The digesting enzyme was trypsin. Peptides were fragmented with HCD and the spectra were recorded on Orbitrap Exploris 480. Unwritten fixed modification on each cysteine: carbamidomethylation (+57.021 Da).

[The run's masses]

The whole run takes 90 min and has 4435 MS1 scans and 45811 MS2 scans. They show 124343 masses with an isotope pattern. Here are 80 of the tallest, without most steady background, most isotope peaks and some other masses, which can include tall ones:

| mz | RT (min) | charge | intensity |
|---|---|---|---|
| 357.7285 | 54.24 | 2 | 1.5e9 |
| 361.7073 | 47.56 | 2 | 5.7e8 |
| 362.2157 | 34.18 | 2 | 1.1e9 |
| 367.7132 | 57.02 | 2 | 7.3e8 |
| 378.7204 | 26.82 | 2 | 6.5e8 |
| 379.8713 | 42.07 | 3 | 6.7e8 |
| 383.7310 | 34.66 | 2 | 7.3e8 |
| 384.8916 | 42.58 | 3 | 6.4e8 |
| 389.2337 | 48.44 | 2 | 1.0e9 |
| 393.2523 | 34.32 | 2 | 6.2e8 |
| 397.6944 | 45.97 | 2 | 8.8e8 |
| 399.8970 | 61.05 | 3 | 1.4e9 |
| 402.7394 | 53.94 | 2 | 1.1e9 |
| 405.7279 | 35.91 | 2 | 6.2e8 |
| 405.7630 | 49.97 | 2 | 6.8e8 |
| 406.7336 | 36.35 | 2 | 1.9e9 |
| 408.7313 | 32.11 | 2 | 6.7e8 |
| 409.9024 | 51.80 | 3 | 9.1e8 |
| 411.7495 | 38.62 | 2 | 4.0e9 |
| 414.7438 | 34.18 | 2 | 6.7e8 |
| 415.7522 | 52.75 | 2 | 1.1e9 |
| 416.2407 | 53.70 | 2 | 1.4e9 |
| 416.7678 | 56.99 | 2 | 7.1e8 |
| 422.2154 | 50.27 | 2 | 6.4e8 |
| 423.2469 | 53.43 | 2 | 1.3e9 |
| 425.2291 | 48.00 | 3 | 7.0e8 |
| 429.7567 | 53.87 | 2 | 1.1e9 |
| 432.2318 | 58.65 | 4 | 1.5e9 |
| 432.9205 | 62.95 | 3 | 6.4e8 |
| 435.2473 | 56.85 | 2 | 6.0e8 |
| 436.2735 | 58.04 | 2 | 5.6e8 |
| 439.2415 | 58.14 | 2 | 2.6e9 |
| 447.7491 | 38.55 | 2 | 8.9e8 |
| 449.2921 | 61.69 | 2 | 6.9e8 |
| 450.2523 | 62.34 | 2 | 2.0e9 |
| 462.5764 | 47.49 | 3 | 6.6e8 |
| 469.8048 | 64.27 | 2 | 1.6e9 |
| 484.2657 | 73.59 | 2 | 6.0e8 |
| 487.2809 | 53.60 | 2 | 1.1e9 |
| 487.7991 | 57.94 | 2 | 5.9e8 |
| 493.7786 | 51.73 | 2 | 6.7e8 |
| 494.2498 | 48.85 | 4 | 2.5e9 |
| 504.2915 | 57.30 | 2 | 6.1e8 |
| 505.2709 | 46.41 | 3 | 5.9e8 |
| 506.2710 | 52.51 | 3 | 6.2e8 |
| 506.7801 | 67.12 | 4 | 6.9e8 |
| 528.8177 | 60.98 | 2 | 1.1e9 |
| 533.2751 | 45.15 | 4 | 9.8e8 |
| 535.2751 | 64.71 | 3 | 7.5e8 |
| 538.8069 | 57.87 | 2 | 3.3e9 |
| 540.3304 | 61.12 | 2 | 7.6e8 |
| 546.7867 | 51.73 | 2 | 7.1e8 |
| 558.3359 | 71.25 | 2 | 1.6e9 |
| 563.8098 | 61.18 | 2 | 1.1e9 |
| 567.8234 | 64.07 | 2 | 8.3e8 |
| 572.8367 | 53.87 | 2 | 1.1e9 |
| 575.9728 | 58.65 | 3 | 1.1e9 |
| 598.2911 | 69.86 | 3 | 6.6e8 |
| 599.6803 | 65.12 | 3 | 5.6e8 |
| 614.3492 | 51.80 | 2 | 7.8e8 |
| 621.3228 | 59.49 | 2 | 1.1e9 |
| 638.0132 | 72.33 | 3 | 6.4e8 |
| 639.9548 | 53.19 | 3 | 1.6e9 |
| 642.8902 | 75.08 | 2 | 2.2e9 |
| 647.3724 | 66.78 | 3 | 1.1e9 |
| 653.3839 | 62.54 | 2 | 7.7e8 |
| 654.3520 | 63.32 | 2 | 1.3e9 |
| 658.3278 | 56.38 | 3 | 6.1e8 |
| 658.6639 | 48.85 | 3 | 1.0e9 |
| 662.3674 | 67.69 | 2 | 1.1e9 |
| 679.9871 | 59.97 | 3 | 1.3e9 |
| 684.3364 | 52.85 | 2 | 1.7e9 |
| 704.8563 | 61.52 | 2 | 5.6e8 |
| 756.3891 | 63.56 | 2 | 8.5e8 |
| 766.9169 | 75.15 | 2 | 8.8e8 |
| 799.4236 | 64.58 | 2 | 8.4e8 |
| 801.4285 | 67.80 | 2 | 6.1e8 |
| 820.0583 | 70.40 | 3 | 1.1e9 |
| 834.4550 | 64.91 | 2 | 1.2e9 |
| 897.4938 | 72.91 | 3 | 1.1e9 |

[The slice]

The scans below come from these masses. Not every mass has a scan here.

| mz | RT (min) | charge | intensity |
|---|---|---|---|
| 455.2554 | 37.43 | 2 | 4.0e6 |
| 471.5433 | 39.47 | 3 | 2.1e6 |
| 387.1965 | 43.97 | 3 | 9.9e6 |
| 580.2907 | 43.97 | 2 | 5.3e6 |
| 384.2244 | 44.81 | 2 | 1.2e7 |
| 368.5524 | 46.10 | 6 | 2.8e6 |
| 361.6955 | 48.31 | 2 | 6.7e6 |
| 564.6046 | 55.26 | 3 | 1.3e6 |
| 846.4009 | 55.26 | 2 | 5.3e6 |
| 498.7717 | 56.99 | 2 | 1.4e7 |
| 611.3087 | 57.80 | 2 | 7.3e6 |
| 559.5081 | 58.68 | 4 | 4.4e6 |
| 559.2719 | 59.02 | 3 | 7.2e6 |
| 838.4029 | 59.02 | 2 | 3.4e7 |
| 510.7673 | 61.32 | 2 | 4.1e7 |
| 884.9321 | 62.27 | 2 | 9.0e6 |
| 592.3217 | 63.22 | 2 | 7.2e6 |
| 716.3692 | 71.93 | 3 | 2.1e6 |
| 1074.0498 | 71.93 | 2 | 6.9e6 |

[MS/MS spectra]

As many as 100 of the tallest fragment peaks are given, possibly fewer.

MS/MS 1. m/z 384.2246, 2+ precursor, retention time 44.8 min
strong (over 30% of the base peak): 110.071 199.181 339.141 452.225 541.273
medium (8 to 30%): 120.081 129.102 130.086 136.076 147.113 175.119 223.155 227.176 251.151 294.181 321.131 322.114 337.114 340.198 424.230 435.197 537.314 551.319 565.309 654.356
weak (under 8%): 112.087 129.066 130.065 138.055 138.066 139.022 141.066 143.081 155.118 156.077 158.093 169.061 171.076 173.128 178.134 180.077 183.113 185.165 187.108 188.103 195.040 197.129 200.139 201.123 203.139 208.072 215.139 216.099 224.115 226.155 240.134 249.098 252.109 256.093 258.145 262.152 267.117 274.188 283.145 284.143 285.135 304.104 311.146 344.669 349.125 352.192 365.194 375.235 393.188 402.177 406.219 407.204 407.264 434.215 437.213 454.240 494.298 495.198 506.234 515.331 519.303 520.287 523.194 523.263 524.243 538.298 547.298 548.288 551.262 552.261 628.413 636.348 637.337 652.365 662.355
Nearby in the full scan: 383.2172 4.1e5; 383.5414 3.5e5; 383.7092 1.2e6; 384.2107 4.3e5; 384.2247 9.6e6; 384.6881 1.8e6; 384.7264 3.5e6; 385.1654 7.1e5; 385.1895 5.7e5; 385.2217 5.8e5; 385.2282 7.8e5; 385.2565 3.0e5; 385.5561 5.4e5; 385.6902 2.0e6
Matched peaks: -
Leading candidate: no confident match

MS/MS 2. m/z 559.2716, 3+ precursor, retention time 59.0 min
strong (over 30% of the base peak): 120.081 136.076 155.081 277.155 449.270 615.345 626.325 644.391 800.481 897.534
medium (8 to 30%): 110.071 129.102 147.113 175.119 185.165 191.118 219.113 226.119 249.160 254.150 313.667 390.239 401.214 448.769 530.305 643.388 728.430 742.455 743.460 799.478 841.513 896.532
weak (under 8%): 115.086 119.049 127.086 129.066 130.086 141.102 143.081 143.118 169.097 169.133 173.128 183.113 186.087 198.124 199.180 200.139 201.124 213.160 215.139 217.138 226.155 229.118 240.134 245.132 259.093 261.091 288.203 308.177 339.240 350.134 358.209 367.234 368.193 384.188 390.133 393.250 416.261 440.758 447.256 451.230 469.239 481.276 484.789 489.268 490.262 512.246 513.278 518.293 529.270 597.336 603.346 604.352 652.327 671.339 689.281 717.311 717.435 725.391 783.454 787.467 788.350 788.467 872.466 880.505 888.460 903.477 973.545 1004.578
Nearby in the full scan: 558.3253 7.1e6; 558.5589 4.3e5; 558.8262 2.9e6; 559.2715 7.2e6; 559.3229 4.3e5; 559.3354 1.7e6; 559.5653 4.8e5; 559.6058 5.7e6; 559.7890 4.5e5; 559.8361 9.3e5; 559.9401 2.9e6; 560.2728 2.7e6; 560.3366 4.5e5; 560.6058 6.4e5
Matched peaks: 136.076 imm. Y; 626.325 y5; 401.214 y3; 175.119 y1; 313.667 y5^2+; 529.270 y4; 384.188 y3-NH3; 725.391 y6; 217.138 a2; 788.350 b7; 717.311 b6; 512.246 y4-NH3; 888.460 y7; 245.132 b2
Leading candidate: LMEEVDAYVPQPER (confidence 99%)
Likely co-fragmented peptide: FAPGVLNQLR, charge 2, m/z 557.82; its peaks: 219.113 b2; 288.203 y2; 416.261 y3; 530.305 y4; 643.388 y5; 742.455 y6; 799.478 y7; 896.532 y8

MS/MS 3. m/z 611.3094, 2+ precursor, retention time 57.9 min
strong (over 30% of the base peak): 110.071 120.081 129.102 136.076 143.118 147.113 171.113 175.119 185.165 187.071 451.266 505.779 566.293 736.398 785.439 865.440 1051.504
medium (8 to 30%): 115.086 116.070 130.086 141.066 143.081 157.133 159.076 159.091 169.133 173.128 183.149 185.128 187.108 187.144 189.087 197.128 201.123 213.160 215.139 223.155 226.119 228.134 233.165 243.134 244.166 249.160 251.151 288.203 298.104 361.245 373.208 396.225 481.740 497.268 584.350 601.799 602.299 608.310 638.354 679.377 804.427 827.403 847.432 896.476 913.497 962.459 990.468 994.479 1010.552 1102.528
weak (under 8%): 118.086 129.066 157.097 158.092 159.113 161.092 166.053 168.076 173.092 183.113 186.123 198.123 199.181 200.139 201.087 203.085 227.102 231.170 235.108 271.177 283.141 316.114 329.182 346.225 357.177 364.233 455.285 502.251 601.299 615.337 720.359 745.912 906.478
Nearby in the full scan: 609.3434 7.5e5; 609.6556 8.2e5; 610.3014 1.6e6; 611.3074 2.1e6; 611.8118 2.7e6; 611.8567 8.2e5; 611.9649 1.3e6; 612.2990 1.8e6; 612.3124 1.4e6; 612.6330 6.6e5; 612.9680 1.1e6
Matched peaks: 143.118 a2; 136.076 imm. Y; 1051.504 y9; 736.398 y6; 865.440 y7; 175.119 y1; 566.293 y4; 171.113 b2; 451.266 y3; 228.134 b3; 847.432 y7-H2O; 679.377 y5; 994.479 y8; 602.299 p-H2O^2+; 288.203 y2; 298.104 internal GEE-H2O; 271.177 y2-NH3; 316.114 internal GEE; 200.139 a3; 158.092 y1-NH3; 329.182 a4; 357.177 b4
Leading candidate: GLGEEGIDYLR (confidence 99%)

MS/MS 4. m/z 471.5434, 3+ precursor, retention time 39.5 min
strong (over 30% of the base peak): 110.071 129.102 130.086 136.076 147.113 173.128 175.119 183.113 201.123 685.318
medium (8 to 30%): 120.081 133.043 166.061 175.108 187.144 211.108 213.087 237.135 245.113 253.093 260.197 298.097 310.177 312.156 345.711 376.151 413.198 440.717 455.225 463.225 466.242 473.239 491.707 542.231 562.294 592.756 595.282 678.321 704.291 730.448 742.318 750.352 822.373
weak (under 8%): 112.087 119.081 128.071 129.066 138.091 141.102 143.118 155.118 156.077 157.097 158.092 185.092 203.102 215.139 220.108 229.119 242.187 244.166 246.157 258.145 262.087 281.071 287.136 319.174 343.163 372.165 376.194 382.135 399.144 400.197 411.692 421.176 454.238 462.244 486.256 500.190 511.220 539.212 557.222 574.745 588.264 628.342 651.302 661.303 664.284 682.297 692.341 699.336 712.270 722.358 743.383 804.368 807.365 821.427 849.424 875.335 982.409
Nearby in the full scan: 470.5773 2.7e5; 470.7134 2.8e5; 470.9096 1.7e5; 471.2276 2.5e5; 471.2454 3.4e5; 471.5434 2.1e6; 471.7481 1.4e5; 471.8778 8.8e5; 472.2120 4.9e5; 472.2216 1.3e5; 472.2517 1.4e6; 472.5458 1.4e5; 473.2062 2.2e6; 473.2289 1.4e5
Matched peaks: 129.102 y1-H2O; 110.071 imm. H; 147.113 y1; 685.318 y5; 201.123 a2; 136.076 imm. Y; 130.086 y1-NH3; 455.225 y3-H2O; 542.231 y8^2+; 413.198 b4-H2O; 491.707 y7^2+; 310.177 y2; 473.239 y3; 592.756 y9^2+; 133.043 imm. C(cam); 376.151 internal PDY; 822.373 y6; 312.156 b3-H2O; 211.108 b2-H2O; 982.409 y7; 343.163 y5^2+; 411.692 y6^2+; 399.144 internal TCH; 588.264 y4; 804.368 y6-H2O; 229.119 b2; 539.212 internal PDYY; 500.190 internal TTCH
Leading candidate: EVTTCHPDYYK (confidence 99%)

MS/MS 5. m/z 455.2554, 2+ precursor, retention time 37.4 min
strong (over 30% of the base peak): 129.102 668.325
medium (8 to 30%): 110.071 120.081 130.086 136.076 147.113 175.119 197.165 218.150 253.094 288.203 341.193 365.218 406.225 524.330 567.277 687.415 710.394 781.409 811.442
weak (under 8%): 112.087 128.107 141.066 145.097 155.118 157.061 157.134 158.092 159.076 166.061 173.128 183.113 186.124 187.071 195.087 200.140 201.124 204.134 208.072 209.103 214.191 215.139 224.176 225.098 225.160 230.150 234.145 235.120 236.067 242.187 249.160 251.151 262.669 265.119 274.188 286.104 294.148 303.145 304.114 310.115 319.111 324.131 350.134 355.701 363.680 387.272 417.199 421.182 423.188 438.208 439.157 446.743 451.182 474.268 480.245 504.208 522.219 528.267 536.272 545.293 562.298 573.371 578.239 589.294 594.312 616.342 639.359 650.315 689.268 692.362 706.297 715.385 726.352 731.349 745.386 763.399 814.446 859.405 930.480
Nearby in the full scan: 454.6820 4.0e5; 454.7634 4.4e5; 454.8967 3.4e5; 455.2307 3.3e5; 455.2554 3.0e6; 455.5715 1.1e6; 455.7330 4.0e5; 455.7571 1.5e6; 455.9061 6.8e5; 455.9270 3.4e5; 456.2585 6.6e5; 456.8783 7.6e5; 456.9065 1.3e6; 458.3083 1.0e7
Matched peaks: 129.102 y1-H2O; 668.325 y6; 781.409 y7; 147.113 y1; 130.086 y1-NH3; 365.218 y3; 218.150 y2; 567.277 y5; 120.081 imm. F; 304.114 internal TSD; 451.182 internal TSDF; 446.743 p-NH3^2+; 545.293 b5; 201.124 y2-NH3; 480.245 y4; 763.399 b7; 200.140 y2-H2O; 242.187 b2; 214.191 a2; 350.134 internal SDF; 650.315 y6-H2O; 224.176 b2-H2O; 692.362 b6; 286.104 internal TSD-H2O; 225.160 b2-NH3; 745.386 b7-H2O; 528.267 b5-NH3; 417.199 internal ITSD
Leading candidate: KITSDFAK (confidence 99%)

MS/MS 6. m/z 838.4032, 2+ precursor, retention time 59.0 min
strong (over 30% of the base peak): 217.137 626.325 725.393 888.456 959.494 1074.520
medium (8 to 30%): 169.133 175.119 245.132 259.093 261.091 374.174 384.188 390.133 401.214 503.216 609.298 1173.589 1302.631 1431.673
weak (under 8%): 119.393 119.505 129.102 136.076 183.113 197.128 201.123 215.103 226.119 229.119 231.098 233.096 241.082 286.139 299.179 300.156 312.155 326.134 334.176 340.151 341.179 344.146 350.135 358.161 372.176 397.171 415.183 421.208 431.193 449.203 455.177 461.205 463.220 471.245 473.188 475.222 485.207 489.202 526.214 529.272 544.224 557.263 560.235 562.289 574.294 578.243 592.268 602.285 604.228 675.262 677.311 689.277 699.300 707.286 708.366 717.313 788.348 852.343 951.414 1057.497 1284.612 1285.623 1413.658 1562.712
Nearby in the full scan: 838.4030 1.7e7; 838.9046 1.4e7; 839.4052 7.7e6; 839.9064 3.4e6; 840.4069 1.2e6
The same neutral mass as scan 2, at another charge and at about the same time. The peaks in common include scan 2's b6, b7, y1, y3, y4, y5, y6 and y7.
Matched peaks: 626.325 y5; 1074.520 y9; 959.494 y8; 888.456 y7; 725.393 y6; 217.137 a2; 1173.589 y10; 169.133 internal VP-CO; 245.132 b2; 401.214 y3; 1431.673 y12; 1302.631 y11; 259.093 internal EE; 390.133 internal MEE; 374.174 b3; 503.216 b4; 175.119 y1; 384.188 y3-NH3; 261.091 internal ME; 609.298 y5-NH3; 358.161 internal EEV; 489.202 internal MEEV; 350.135 internal DAY; 340.151 internal EEV-H2O; 241.082 internal EE-H2O; 449.203 internal VDAY; 788.348 b7; 231.098 internal EE-CO; 1413.658 y12-H2O; 602.285 b5; 226.119 internal PQ; 574.294 a5; 475.222 a4; 473.188 internal EEVD; 529.272 y4; 215.103 internal VD; 717.313 b6; 229.119 internal EV; 136.076 imm. Y; 1057.497 y9-NH3; 286.139 internal VDA; 471.245 y8-H2O^2+; 233.096 internal ME-CO; 201.123 internal EV-CO; 708.366 y6-NH3; 951.414 b8; 1285.623 y11-H2O isotope; 344.146 internal EVD; 415.183 internal EVDA; 326.134 internal EVD-H2O; 485.207 b4-H2O; 1284.612 y11-H2O; 1562.712 y13; 197.128 internal VP; 699.300 b6-H2O; 334.176 internal AYV
Leading candidate: LMEEVDAYVPQPER (confidence 99%)

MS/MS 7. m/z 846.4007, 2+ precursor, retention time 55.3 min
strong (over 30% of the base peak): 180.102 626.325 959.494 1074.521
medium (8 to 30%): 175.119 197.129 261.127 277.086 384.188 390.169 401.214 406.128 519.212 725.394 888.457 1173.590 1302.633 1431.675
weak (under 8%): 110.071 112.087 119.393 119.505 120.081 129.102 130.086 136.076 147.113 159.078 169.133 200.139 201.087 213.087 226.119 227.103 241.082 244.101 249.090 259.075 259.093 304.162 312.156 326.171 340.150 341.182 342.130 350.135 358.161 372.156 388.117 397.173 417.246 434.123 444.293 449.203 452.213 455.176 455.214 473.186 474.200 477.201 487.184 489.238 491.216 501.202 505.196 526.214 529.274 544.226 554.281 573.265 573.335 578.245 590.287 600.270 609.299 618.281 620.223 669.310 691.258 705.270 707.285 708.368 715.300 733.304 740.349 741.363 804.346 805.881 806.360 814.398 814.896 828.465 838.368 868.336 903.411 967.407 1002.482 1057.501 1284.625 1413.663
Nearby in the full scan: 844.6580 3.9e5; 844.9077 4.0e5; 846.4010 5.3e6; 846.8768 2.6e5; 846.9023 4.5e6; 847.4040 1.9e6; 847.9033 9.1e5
Compared with scan 2, this peptide measures about 15.99 Da heavier. The peaks in common include scan 2's y1, y3, y4, y5, y6 and y7. Moved by the same mass: scan 2's b2 to 261.127, b6 to 733.304, b7 to 804.346.
Matched peaks: 626.325 y5; 1074.521 y9; 959.494 y8; 725.394 y6; 888.457 y7; 1431.675 y12; 1173.590 y10; 261.127 b2; 401.214 y3; 175.119 y1; 519.212 b4; 390.169 b3; 1302.633 y11; 406.128 internal M(+15.99)EE; 277.086 internal M(+15.99)E; 197.129 b2-CH4SO; 384.188 y3-NH3; 609.299 y5-NH3; 455.214 b4-CH4SO; 326.171 b3-CH4SO; 505.196 internal M(+15.99)EEV; 1413.663 y12-H2O; 136.076 imm. Y; 259.093 internal EE; 618.281 b5; 814.896 p-CH4SO^2+ isotope; 491.216 a4; 358.161 internal EEV; 554.281 b5-CH4SO; 814.398 p-CH4SO^2+; 903.411 b8-CH4SO; 804.346 b7; 529.274 y4; 967.407 b8; 590.287 a5; 226.119 internal PQ; 733.304 b6; 740.349 b7-CH4SO; 1284.625 y11-H2O; 241.082 internal EE-H2O; 1002.482 b9-CH4SO; 350.135 internal DAY; 388.117 internal M(+15.99)EE-H2O; 259.075 internal M(+15.99)E-H2O; 449.203 internal VDAY; 340.150 internal EEV-H2O; 501.202 b4-H2O; 669.310 b6-CH4SO; 304.162 y2; 708.368 y6-NH3; 715.300 b6-H2O; 249.090 internal M(+15.99)E-CO; 1057.501 y9-NH3; 452.213 internal PQPE; 227.103 internal PE; 600.270 b5-H2O; 372.156 b3-H2O; 112.087 imm. R-NH3; 473.186 internal EEVD
Leading candidate: LM(+15.99)EEVDAYVPQPER (confidence 99%)

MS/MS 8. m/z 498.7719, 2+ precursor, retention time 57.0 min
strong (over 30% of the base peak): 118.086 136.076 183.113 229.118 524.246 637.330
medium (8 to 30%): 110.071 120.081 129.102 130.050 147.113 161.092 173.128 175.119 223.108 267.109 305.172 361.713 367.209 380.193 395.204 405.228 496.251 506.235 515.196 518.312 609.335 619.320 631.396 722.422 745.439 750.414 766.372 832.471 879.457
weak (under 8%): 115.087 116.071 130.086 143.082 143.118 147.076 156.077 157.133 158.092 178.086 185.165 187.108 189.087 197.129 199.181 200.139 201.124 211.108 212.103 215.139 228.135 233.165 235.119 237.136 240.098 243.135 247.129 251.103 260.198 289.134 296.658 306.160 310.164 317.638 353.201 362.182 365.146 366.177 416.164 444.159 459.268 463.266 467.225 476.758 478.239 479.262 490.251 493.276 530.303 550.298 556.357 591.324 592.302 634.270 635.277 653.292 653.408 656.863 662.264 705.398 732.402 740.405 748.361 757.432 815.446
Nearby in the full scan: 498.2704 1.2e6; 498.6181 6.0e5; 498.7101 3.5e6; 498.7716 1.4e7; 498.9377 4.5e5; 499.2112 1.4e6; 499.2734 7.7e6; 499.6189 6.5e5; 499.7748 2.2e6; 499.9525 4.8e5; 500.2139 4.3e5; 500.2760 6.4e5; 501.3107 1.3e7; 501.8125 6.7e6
Matched peaks: 637.330 b6; 229.118 y2-H2O; 118.086 y1; 524.246 b5; 750.414 b7; 110.071 imm. H; 609.335 a6; 619.320 b6-H2O; 395.204 b4; 496.251 a5; 380.193 internal HEL; 879.457 b8; 367.209 a4; 506.235 b5-H2O; 722.422 a7; 732.402 b7-H2O; 247.129 y2; 366.177 internal VHE; 493.276 internal HELI; 362.182 internal HEL-H2O; 467.225 internal TVHE; 310.164 b6-H2O^2+; 479.262 internal VHEL
Leading candidate: GTVHELIEV (confidence 98%)

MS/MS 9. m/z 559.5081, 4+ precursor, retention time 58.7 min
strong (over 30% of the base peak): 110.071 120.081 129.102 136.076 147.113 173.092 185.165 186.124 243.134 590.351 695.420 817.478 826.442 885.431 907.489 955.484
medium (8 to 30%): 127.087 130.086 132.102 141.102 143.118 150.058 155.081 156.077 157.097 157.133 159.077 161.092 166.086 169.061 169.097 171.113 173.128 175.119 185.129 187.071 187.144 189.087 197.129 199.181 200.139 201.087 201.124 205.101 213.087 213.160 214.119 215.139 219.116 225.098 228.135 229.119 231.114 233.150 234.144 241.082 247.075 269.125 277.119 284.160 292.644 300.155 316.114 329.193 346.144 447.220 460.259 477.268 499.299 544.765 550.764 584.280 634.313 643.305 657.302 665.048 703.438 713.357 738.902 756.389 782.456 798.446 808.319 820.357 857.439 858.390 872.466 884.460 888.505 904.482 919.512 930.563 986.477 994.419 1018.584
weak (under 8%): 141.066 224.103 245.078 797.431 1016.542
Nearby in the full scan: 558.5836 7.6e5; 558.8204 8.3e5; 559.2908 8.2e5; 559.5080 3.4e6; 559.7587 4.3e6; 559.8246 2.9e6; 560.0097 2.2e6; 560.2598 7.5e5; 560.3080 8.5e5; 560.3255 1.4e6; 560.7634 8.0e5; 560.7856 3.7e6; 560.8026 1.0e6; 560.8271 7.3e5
Matched peaks: 120.081 imm. F; 110.071 imm. H; 129.102 y1-H2O; 147.113 y1; 584.280 y5; 130.086 y1-NH3; 169.061 b2-H2O; 187.071 b2; 292.644 y5^2+; 447.220 y4; 634.313 y11^2+; 159.077 a2
Leading candidate: EGTQEEFFHTFNALHDANK (confidence 90%)

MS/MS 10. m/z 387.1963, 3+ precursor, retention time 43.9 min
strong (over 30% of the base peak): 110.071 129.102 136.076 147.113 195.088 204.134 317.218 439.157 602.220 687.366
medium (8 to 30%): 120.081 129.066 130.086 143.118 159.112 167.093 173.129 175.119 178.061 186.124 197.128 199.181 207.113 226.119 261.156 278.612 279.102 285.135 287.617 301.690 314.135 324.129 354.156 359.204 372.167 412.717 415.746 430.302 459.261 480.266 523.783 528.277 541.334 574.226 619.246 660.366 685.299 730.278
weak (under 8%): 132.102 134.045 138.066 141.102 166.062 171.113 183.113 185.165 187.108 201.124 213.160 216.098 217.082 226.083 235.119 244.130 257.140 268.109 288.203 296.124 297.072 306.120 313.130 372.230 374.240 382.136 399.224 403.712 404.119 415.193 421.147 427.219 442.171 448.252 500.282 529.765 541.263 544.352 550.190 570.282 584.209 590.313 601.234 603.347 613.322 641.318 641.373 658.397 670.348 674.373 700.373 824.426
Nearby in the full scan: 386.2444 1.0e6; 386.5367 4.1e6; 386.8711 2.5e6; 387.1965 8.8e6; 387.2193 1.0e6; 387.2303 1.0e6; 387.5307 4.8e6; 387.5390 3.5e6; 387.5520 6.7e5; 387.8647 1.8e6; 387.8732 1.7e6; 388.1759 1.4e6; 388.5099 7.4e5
Matched peaks: 204.134 y2; 136.076 imm. Y; 110.071 imm. H; 129.102 y1-H2O; 439.157 b4; 317.218 y3; 195.088 b2; 147.113 y1; 602.220 b5; 130.086 y1-NH3; 430.302 y4; 186.124 y2-H2O; 324.129 b3; 541.334 y5-NH3; 574.226 a5; 730.278 b6; 159.112 y3^2+; 167.093 a2; 143.118 internal IG-CO; 187.108 y2-NH3; 421.147 b4-H2O; 584.209 b5-H2O; 382.136 internal HED; 306.120 b3-H2O; 171.113 internal IG
Leading candidate: GHEDYQIIGK (confidence 99%)
Likely co-fragmented peptide: VSFHPSEINK, charge 3, m/z 386.54; its peaks: 261.156 y2; 374.240 y3; 590.313 y5; 687.366 y6; 824.426 y7

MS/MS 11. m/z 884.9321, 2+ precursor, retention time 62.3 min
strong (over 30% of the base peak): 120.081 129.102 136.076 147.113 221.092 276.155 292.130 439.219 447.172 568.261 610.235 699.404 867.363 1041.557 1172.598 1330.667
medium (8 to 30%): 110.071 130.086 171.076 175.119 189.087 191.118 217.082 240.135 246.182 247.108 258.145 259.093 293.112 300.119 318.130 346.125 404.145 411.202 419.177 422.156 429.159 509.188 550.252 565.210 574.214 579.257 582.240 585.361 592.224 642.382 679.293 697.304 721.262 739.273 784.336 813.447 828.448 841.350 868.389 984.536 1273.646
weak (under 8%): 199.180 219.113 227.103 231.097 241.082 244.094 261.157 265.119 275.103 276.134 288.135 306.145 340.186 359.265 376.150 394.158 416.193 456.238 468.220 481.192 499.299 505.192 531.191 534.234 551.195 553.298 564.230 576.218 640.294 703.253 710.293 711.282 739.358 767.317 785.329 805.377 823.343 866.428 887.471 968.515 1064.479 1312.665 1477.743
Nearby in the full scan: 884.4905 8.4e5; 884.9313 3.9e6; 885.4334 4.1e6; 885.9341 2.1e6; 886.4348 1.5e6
Matched peaks: 1041.557 y11; 292.130 b3; 221.092 b2; 129.102 y1-H2O; 136.076 imm. Y; 147.113 y1; 1330.667 y14; 1172.598 y12; 120.081 imm. F; 699.404 y7; 1273.646 y13; 984.536 y10; 130.086 y1-NH3; 585.361 y5; 579.257 b6-H2O; 246.182 y2; 828.448 y8; 642.382 y6; 306.145 internal FGT; 288.135 internal FGT-H2O; 359.265 y3; 1477.743 y15; 276.134 internal GAF; 710.293 b7-H2O; 340.186 internal PEL; 1312.665 y14-H2O; 767.317 b8-H2O; 785.329 b8; 244.094 internal GEG
Leading candidate: YGAFGTMGVGEGGPELVK (confidence 99%)

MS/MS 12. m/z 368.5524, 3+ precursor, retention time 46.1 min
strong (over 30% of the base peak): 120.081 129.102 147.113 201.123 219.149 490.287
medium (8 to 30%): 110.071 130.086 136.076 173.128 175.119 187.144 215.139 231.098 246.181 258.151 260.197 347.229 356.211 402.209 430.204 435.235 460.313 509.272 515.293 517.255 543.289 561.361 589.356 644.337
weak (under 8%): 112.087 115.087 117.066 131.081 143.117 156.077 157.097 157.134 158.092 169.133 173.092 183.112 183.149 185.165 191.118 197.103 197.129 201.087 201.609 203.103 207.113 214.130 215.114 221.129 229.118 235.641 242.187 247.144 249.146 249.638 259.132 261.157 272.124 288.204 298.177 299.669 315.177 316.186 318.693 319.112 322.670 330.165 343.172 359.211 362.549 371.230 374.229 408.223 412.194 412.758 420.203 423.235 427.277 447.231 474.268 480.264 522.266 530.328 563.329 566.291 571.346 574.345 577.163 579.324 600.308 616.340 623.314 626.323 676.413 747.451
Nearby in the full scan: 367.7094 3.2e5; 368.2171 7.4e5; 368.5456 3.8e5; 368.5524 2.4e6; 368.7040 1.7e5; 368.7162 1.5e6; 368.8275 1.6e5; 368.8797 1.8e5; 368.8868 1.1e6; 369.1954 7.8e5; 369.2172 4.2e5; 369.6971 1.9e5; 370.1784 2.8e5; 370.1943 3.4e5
Matched peaks: 129.102 y1-H2O; 147.113 y1; 430.204 b4; 347.229 y3; 130.086 y1-NH3; 515.293 a5; 543.289 b5; 561.361 y5; 246.181 y2; 460.313 y4; 402.209 a4; 644.337 b6; 626.323 b6-H2O; 214.130 b2; 197.103 b2-NH3; 112.087 imm. R-NH3; 412.194 b4-H2O; 330.165 internal ESL; 298.177 internal TIT-H2O; 343.172 b3; 322.670 b6^2+; 316.186 internal TIT; 616.340 a6; 362.549 p-H2O^3+; 315.177 a3
Leading candidate: GRESLTITVK (confidence 99%)

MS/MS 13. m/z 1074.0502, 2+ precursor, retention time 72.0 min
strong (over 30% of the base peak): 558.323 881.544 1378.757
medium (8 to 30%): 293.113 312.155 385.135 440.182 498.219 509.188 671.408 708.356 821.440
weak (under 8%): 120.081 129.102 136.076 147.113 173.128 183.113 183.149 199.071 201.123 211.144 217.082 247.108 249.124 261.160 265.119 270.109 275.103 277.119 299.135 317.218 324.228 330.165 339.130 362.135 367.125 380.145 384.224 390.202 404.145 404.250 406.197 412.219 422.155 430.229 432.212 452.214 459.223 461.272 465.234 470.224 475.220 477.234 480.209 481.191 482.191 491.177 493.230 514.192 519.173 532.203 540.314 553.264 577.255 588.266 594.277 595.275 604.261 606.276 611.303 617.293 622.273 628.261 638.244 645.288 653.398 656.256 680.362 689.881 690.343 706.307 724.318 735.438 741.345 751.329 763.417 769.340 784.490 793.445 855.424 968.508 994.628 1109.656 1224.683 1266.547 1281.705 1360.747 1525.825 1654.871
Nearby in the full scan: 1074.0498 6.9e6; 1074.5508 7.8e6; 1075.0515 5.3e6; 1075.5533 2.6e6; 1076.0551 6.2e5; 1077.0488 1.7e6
Matched peaks: 558.323 y6; 881.544 y9; 1378.757 y14; 498.219 internal PGDDI; 671.408 y7; 293.113 internal EY; 385.135 internal PGDD; 312.155 b3-H2O; 440.182 internal YEF; 509.188 internal SEYE; 136.076 imm. Y; 380.145 internal SEY; 994.628 y10; 412.219 internal PGSGL; 330.165 b3; 540.314 y6-H2O; 622.273 b5; 1525.825 y15; 595.275 internal PGDDIP; 217.082 internal SE; 1281.705 y13; 183.113 b2-H2O; 201.123 b2; 120.081 imm. F; 1109.656 y11; 769.340 b6; 277.119 internal EF; 604.261 b5-H2O; 493.230 b4; 265.119 internal EY-CO; 465.234 a4; 751.329 b6-H2O; 270.109 internal PGD; 362.135 internal SEY-H2O; 404.145 internal EYE-H2O; 422.155 internal EYE; 211.144 internal IP; 461.272 y5; 324.228 internal IPI; 275.103 internal EY-H2O; 763.417 y15^2+; 594.277 a5; 741.345 a6; 689.881 y14^2+; 199.071 internal SE-H2O; 404.250 y4; 317.218 y3; 129.102 y1-H2O; 147.113 y1; 299.135 internal PGSG; 1266.547 b11; 1224.683 y12; 1360.747 y14-H2O; 475.220 b4-H2O; 183.149 internal IP-CO; 173.128 a2; 784.490 y8; 653.398 y7-H2O; 1654.871 y16; 249.124 internal EF-CO
Leading candidate: LSEYEFPGDDIPIIPGSGLK (confidence 99%)

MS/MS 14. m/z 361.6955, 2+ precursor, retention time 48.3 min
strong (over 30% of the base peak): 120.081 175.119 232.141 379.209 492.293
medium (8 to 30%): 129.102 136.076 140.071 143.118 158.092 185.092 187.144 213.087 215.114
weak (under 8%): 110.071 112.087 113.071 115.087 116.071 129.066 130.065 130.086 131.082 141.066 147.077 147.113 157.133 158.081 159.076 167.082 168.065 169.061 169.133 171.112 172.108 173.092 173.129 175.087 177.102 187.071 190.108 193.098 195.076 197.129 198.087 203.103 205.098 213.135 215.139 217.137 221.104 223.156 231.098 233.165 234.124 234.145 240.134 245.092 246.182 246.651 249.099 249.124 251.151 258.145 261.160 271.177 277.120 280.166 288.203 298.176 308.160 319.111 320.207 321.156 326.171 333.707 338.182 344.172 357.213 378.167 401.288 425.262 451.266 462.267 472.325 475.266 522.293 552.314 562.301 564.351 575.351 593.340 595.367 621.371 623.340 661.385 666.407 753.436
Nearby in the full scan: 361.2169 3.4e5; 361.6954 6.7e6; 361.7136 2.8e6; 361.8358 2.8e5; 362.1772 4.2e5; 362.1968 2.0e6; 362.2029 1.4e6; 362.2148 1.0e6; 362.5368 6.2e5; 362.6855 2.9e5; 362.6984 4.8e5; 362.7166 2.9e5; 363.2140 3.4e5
Matched peaks: -
Leading candidate: unidentified

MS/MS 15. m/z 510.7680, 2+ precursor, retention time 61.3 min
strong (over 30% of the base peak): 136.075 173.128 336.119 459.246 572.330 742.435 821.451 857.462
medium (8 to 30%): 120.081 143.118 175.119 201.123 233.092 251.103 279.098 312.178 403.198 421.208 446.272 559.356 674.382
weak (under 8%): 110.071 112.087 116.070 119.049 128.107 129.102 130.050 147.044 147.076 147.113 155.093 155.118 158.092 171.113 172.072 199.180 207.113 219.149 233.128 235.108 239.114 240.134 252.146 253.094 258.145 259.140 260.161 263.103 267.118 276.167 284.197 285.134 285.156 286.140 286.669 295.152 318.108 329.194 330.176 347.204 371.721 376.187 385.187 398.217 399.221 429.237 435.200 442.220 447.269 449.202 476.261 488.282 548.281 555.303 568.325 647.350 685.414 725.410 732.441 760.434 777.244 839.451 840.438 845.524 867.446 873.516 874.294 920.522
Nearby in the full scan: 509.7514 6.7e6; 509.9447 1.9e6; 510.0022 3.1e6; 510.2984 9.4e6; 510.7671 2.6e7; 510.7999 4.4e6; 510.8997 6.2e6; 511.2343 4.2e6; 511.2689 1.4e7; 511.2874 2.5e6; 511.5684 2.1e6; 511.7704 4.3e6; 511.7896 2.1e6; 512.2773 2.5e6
Matched peaks: 136.075 imm. Y; 572.330 y4; 742.435 y6; 857.462 y7; 459.246 y3; 336.119 b3; 175.119 y1; 279.098 b2; 120.081 imm. F; 251.103 a2; 143.118 internal GI-CO; 312.178 y2; 421.208 a4; 685.414 y5; 295.152 y2-NH3; 110.071 imm. H; 442.220 y3-NH3; 286.140 internal DGI; 555.303 y4-NH3; 725.410 y6-NH3; 286.669 y4^2+; 371.721 y6^2+; 285.134 internal FH; 840.438 y7-NH3; 449.202 b4; 158.092 y1-NH3; 839.451 y7-H2O; 171.113 internal GI; 429.237 y7^2+; 284.197 internal GII; 399.221 internal DGII; 112.087 imm. R-NH3; 398.217 internal IFH; 318.108 b3-H2O
Leading candidate: YDGIIFHR (confidence 99%)

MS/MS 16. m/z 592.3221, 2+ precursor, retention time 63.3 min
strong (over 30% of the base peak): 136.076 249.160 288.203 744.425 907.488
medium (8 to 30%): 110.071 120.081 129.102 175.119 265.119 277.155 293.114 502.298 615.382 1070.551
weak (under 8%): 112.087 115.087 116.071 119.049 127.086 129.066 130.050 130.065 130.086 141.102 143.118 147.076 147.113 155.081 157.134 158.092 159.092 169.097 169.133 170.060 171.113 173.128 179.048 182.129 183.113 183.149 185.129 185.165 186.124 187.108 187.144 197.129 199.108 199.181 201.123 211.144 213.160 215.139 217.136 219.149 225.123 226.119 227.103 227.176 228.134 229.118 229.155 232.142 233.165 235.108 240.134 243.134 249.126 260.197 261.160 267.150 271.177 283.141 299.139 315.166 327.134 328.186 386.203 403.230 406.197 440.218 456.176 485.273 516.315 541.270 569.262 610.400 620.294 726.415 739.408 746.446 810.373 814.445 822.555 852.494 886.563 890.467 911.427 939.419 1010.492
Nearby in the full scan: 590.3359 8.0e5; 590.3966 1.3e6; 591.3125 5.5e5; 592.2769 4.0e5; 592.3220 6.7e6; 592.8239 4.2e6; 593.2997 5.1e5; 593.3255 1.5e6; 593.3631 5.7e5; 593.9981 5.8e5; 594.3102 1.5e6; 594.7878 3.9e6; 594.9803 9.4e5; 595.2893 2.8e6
Matched peaks: 136.076 imm. Y; 907.488 y7; 288.203 y2; 249.160 a2; 744.425 y6; 615.382 y5; 277.155 b2; 175.119 y1; 1070.551 y8; 293.114 internal YE; 502.298 y4; 265.119 internal YE-CO; 299.139 internal YY-CO; 403.230 y3; 726.415 y6-H2O; 201.123 internal DI-CO; 406.197 internal YEI; 185.165 internal IV-CO; 215.139 internal EI-CO; 456.176 internal YYE; 271.177 y2-NH3; 243.134 internal EI; 440.218 b3; 327.134 internal YY; 158.092 y1-NH3; 328.186 internal IVD; 229.118 internal DI; 569.262 b4; 386.203 y3-NH3; 213.160 internal IV; 485.273 y4-NH3; 112.087 imm. R-NH3; 541.270 a4; 225.123 internal EI-H2O; 890.467 y7-NH3
Leading candidate: LYYEIVDIR (confidence 99%)

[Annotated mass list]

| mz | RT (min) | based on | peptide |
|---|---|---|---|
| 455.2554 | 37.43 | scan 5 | KITSDFAK |
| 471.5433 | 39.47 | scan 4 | EVTTCHPDYYK |
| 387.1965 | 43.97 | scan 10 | GHEDYQIIGK |
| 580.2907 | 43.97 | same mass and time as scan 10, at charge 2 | GHEDYQIIGK |
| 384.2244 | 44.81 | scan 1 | unknown |
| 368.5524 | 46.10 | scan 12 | GRESLTITVK |
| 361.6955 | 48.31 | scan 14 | unknown |
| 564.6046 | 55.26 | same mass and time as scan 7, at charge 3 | LM(+15.99)EEVDAYVPQPER |
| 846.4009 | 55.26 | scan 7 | LM(+15.99)EEVDAYVPQPER |
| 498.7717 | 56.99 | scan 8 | GTVHELIEV |
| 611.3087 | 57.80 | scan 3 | GLGEEGIDYLR |
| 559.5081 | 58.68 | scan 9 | EGTQEEFFHTFNALHDANK |
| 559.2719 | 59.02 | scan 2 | LMEEVDAYVPQPER |
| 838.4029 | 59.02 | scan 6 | LMEEVDAYVPQPER |
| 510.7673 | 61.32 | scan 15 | YDGIIFHR |
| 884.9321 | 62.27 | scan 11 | YGAFGTMGVGEGGPELVK |
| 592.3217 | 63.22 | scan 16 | LYYEIVDIR |
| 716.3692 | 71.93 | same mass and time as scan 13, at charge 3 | LSEYEFPGDDIPIIPGSGLK |
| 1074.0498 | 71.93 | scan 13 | LSEYEFPGDDIPIIPGSGLK |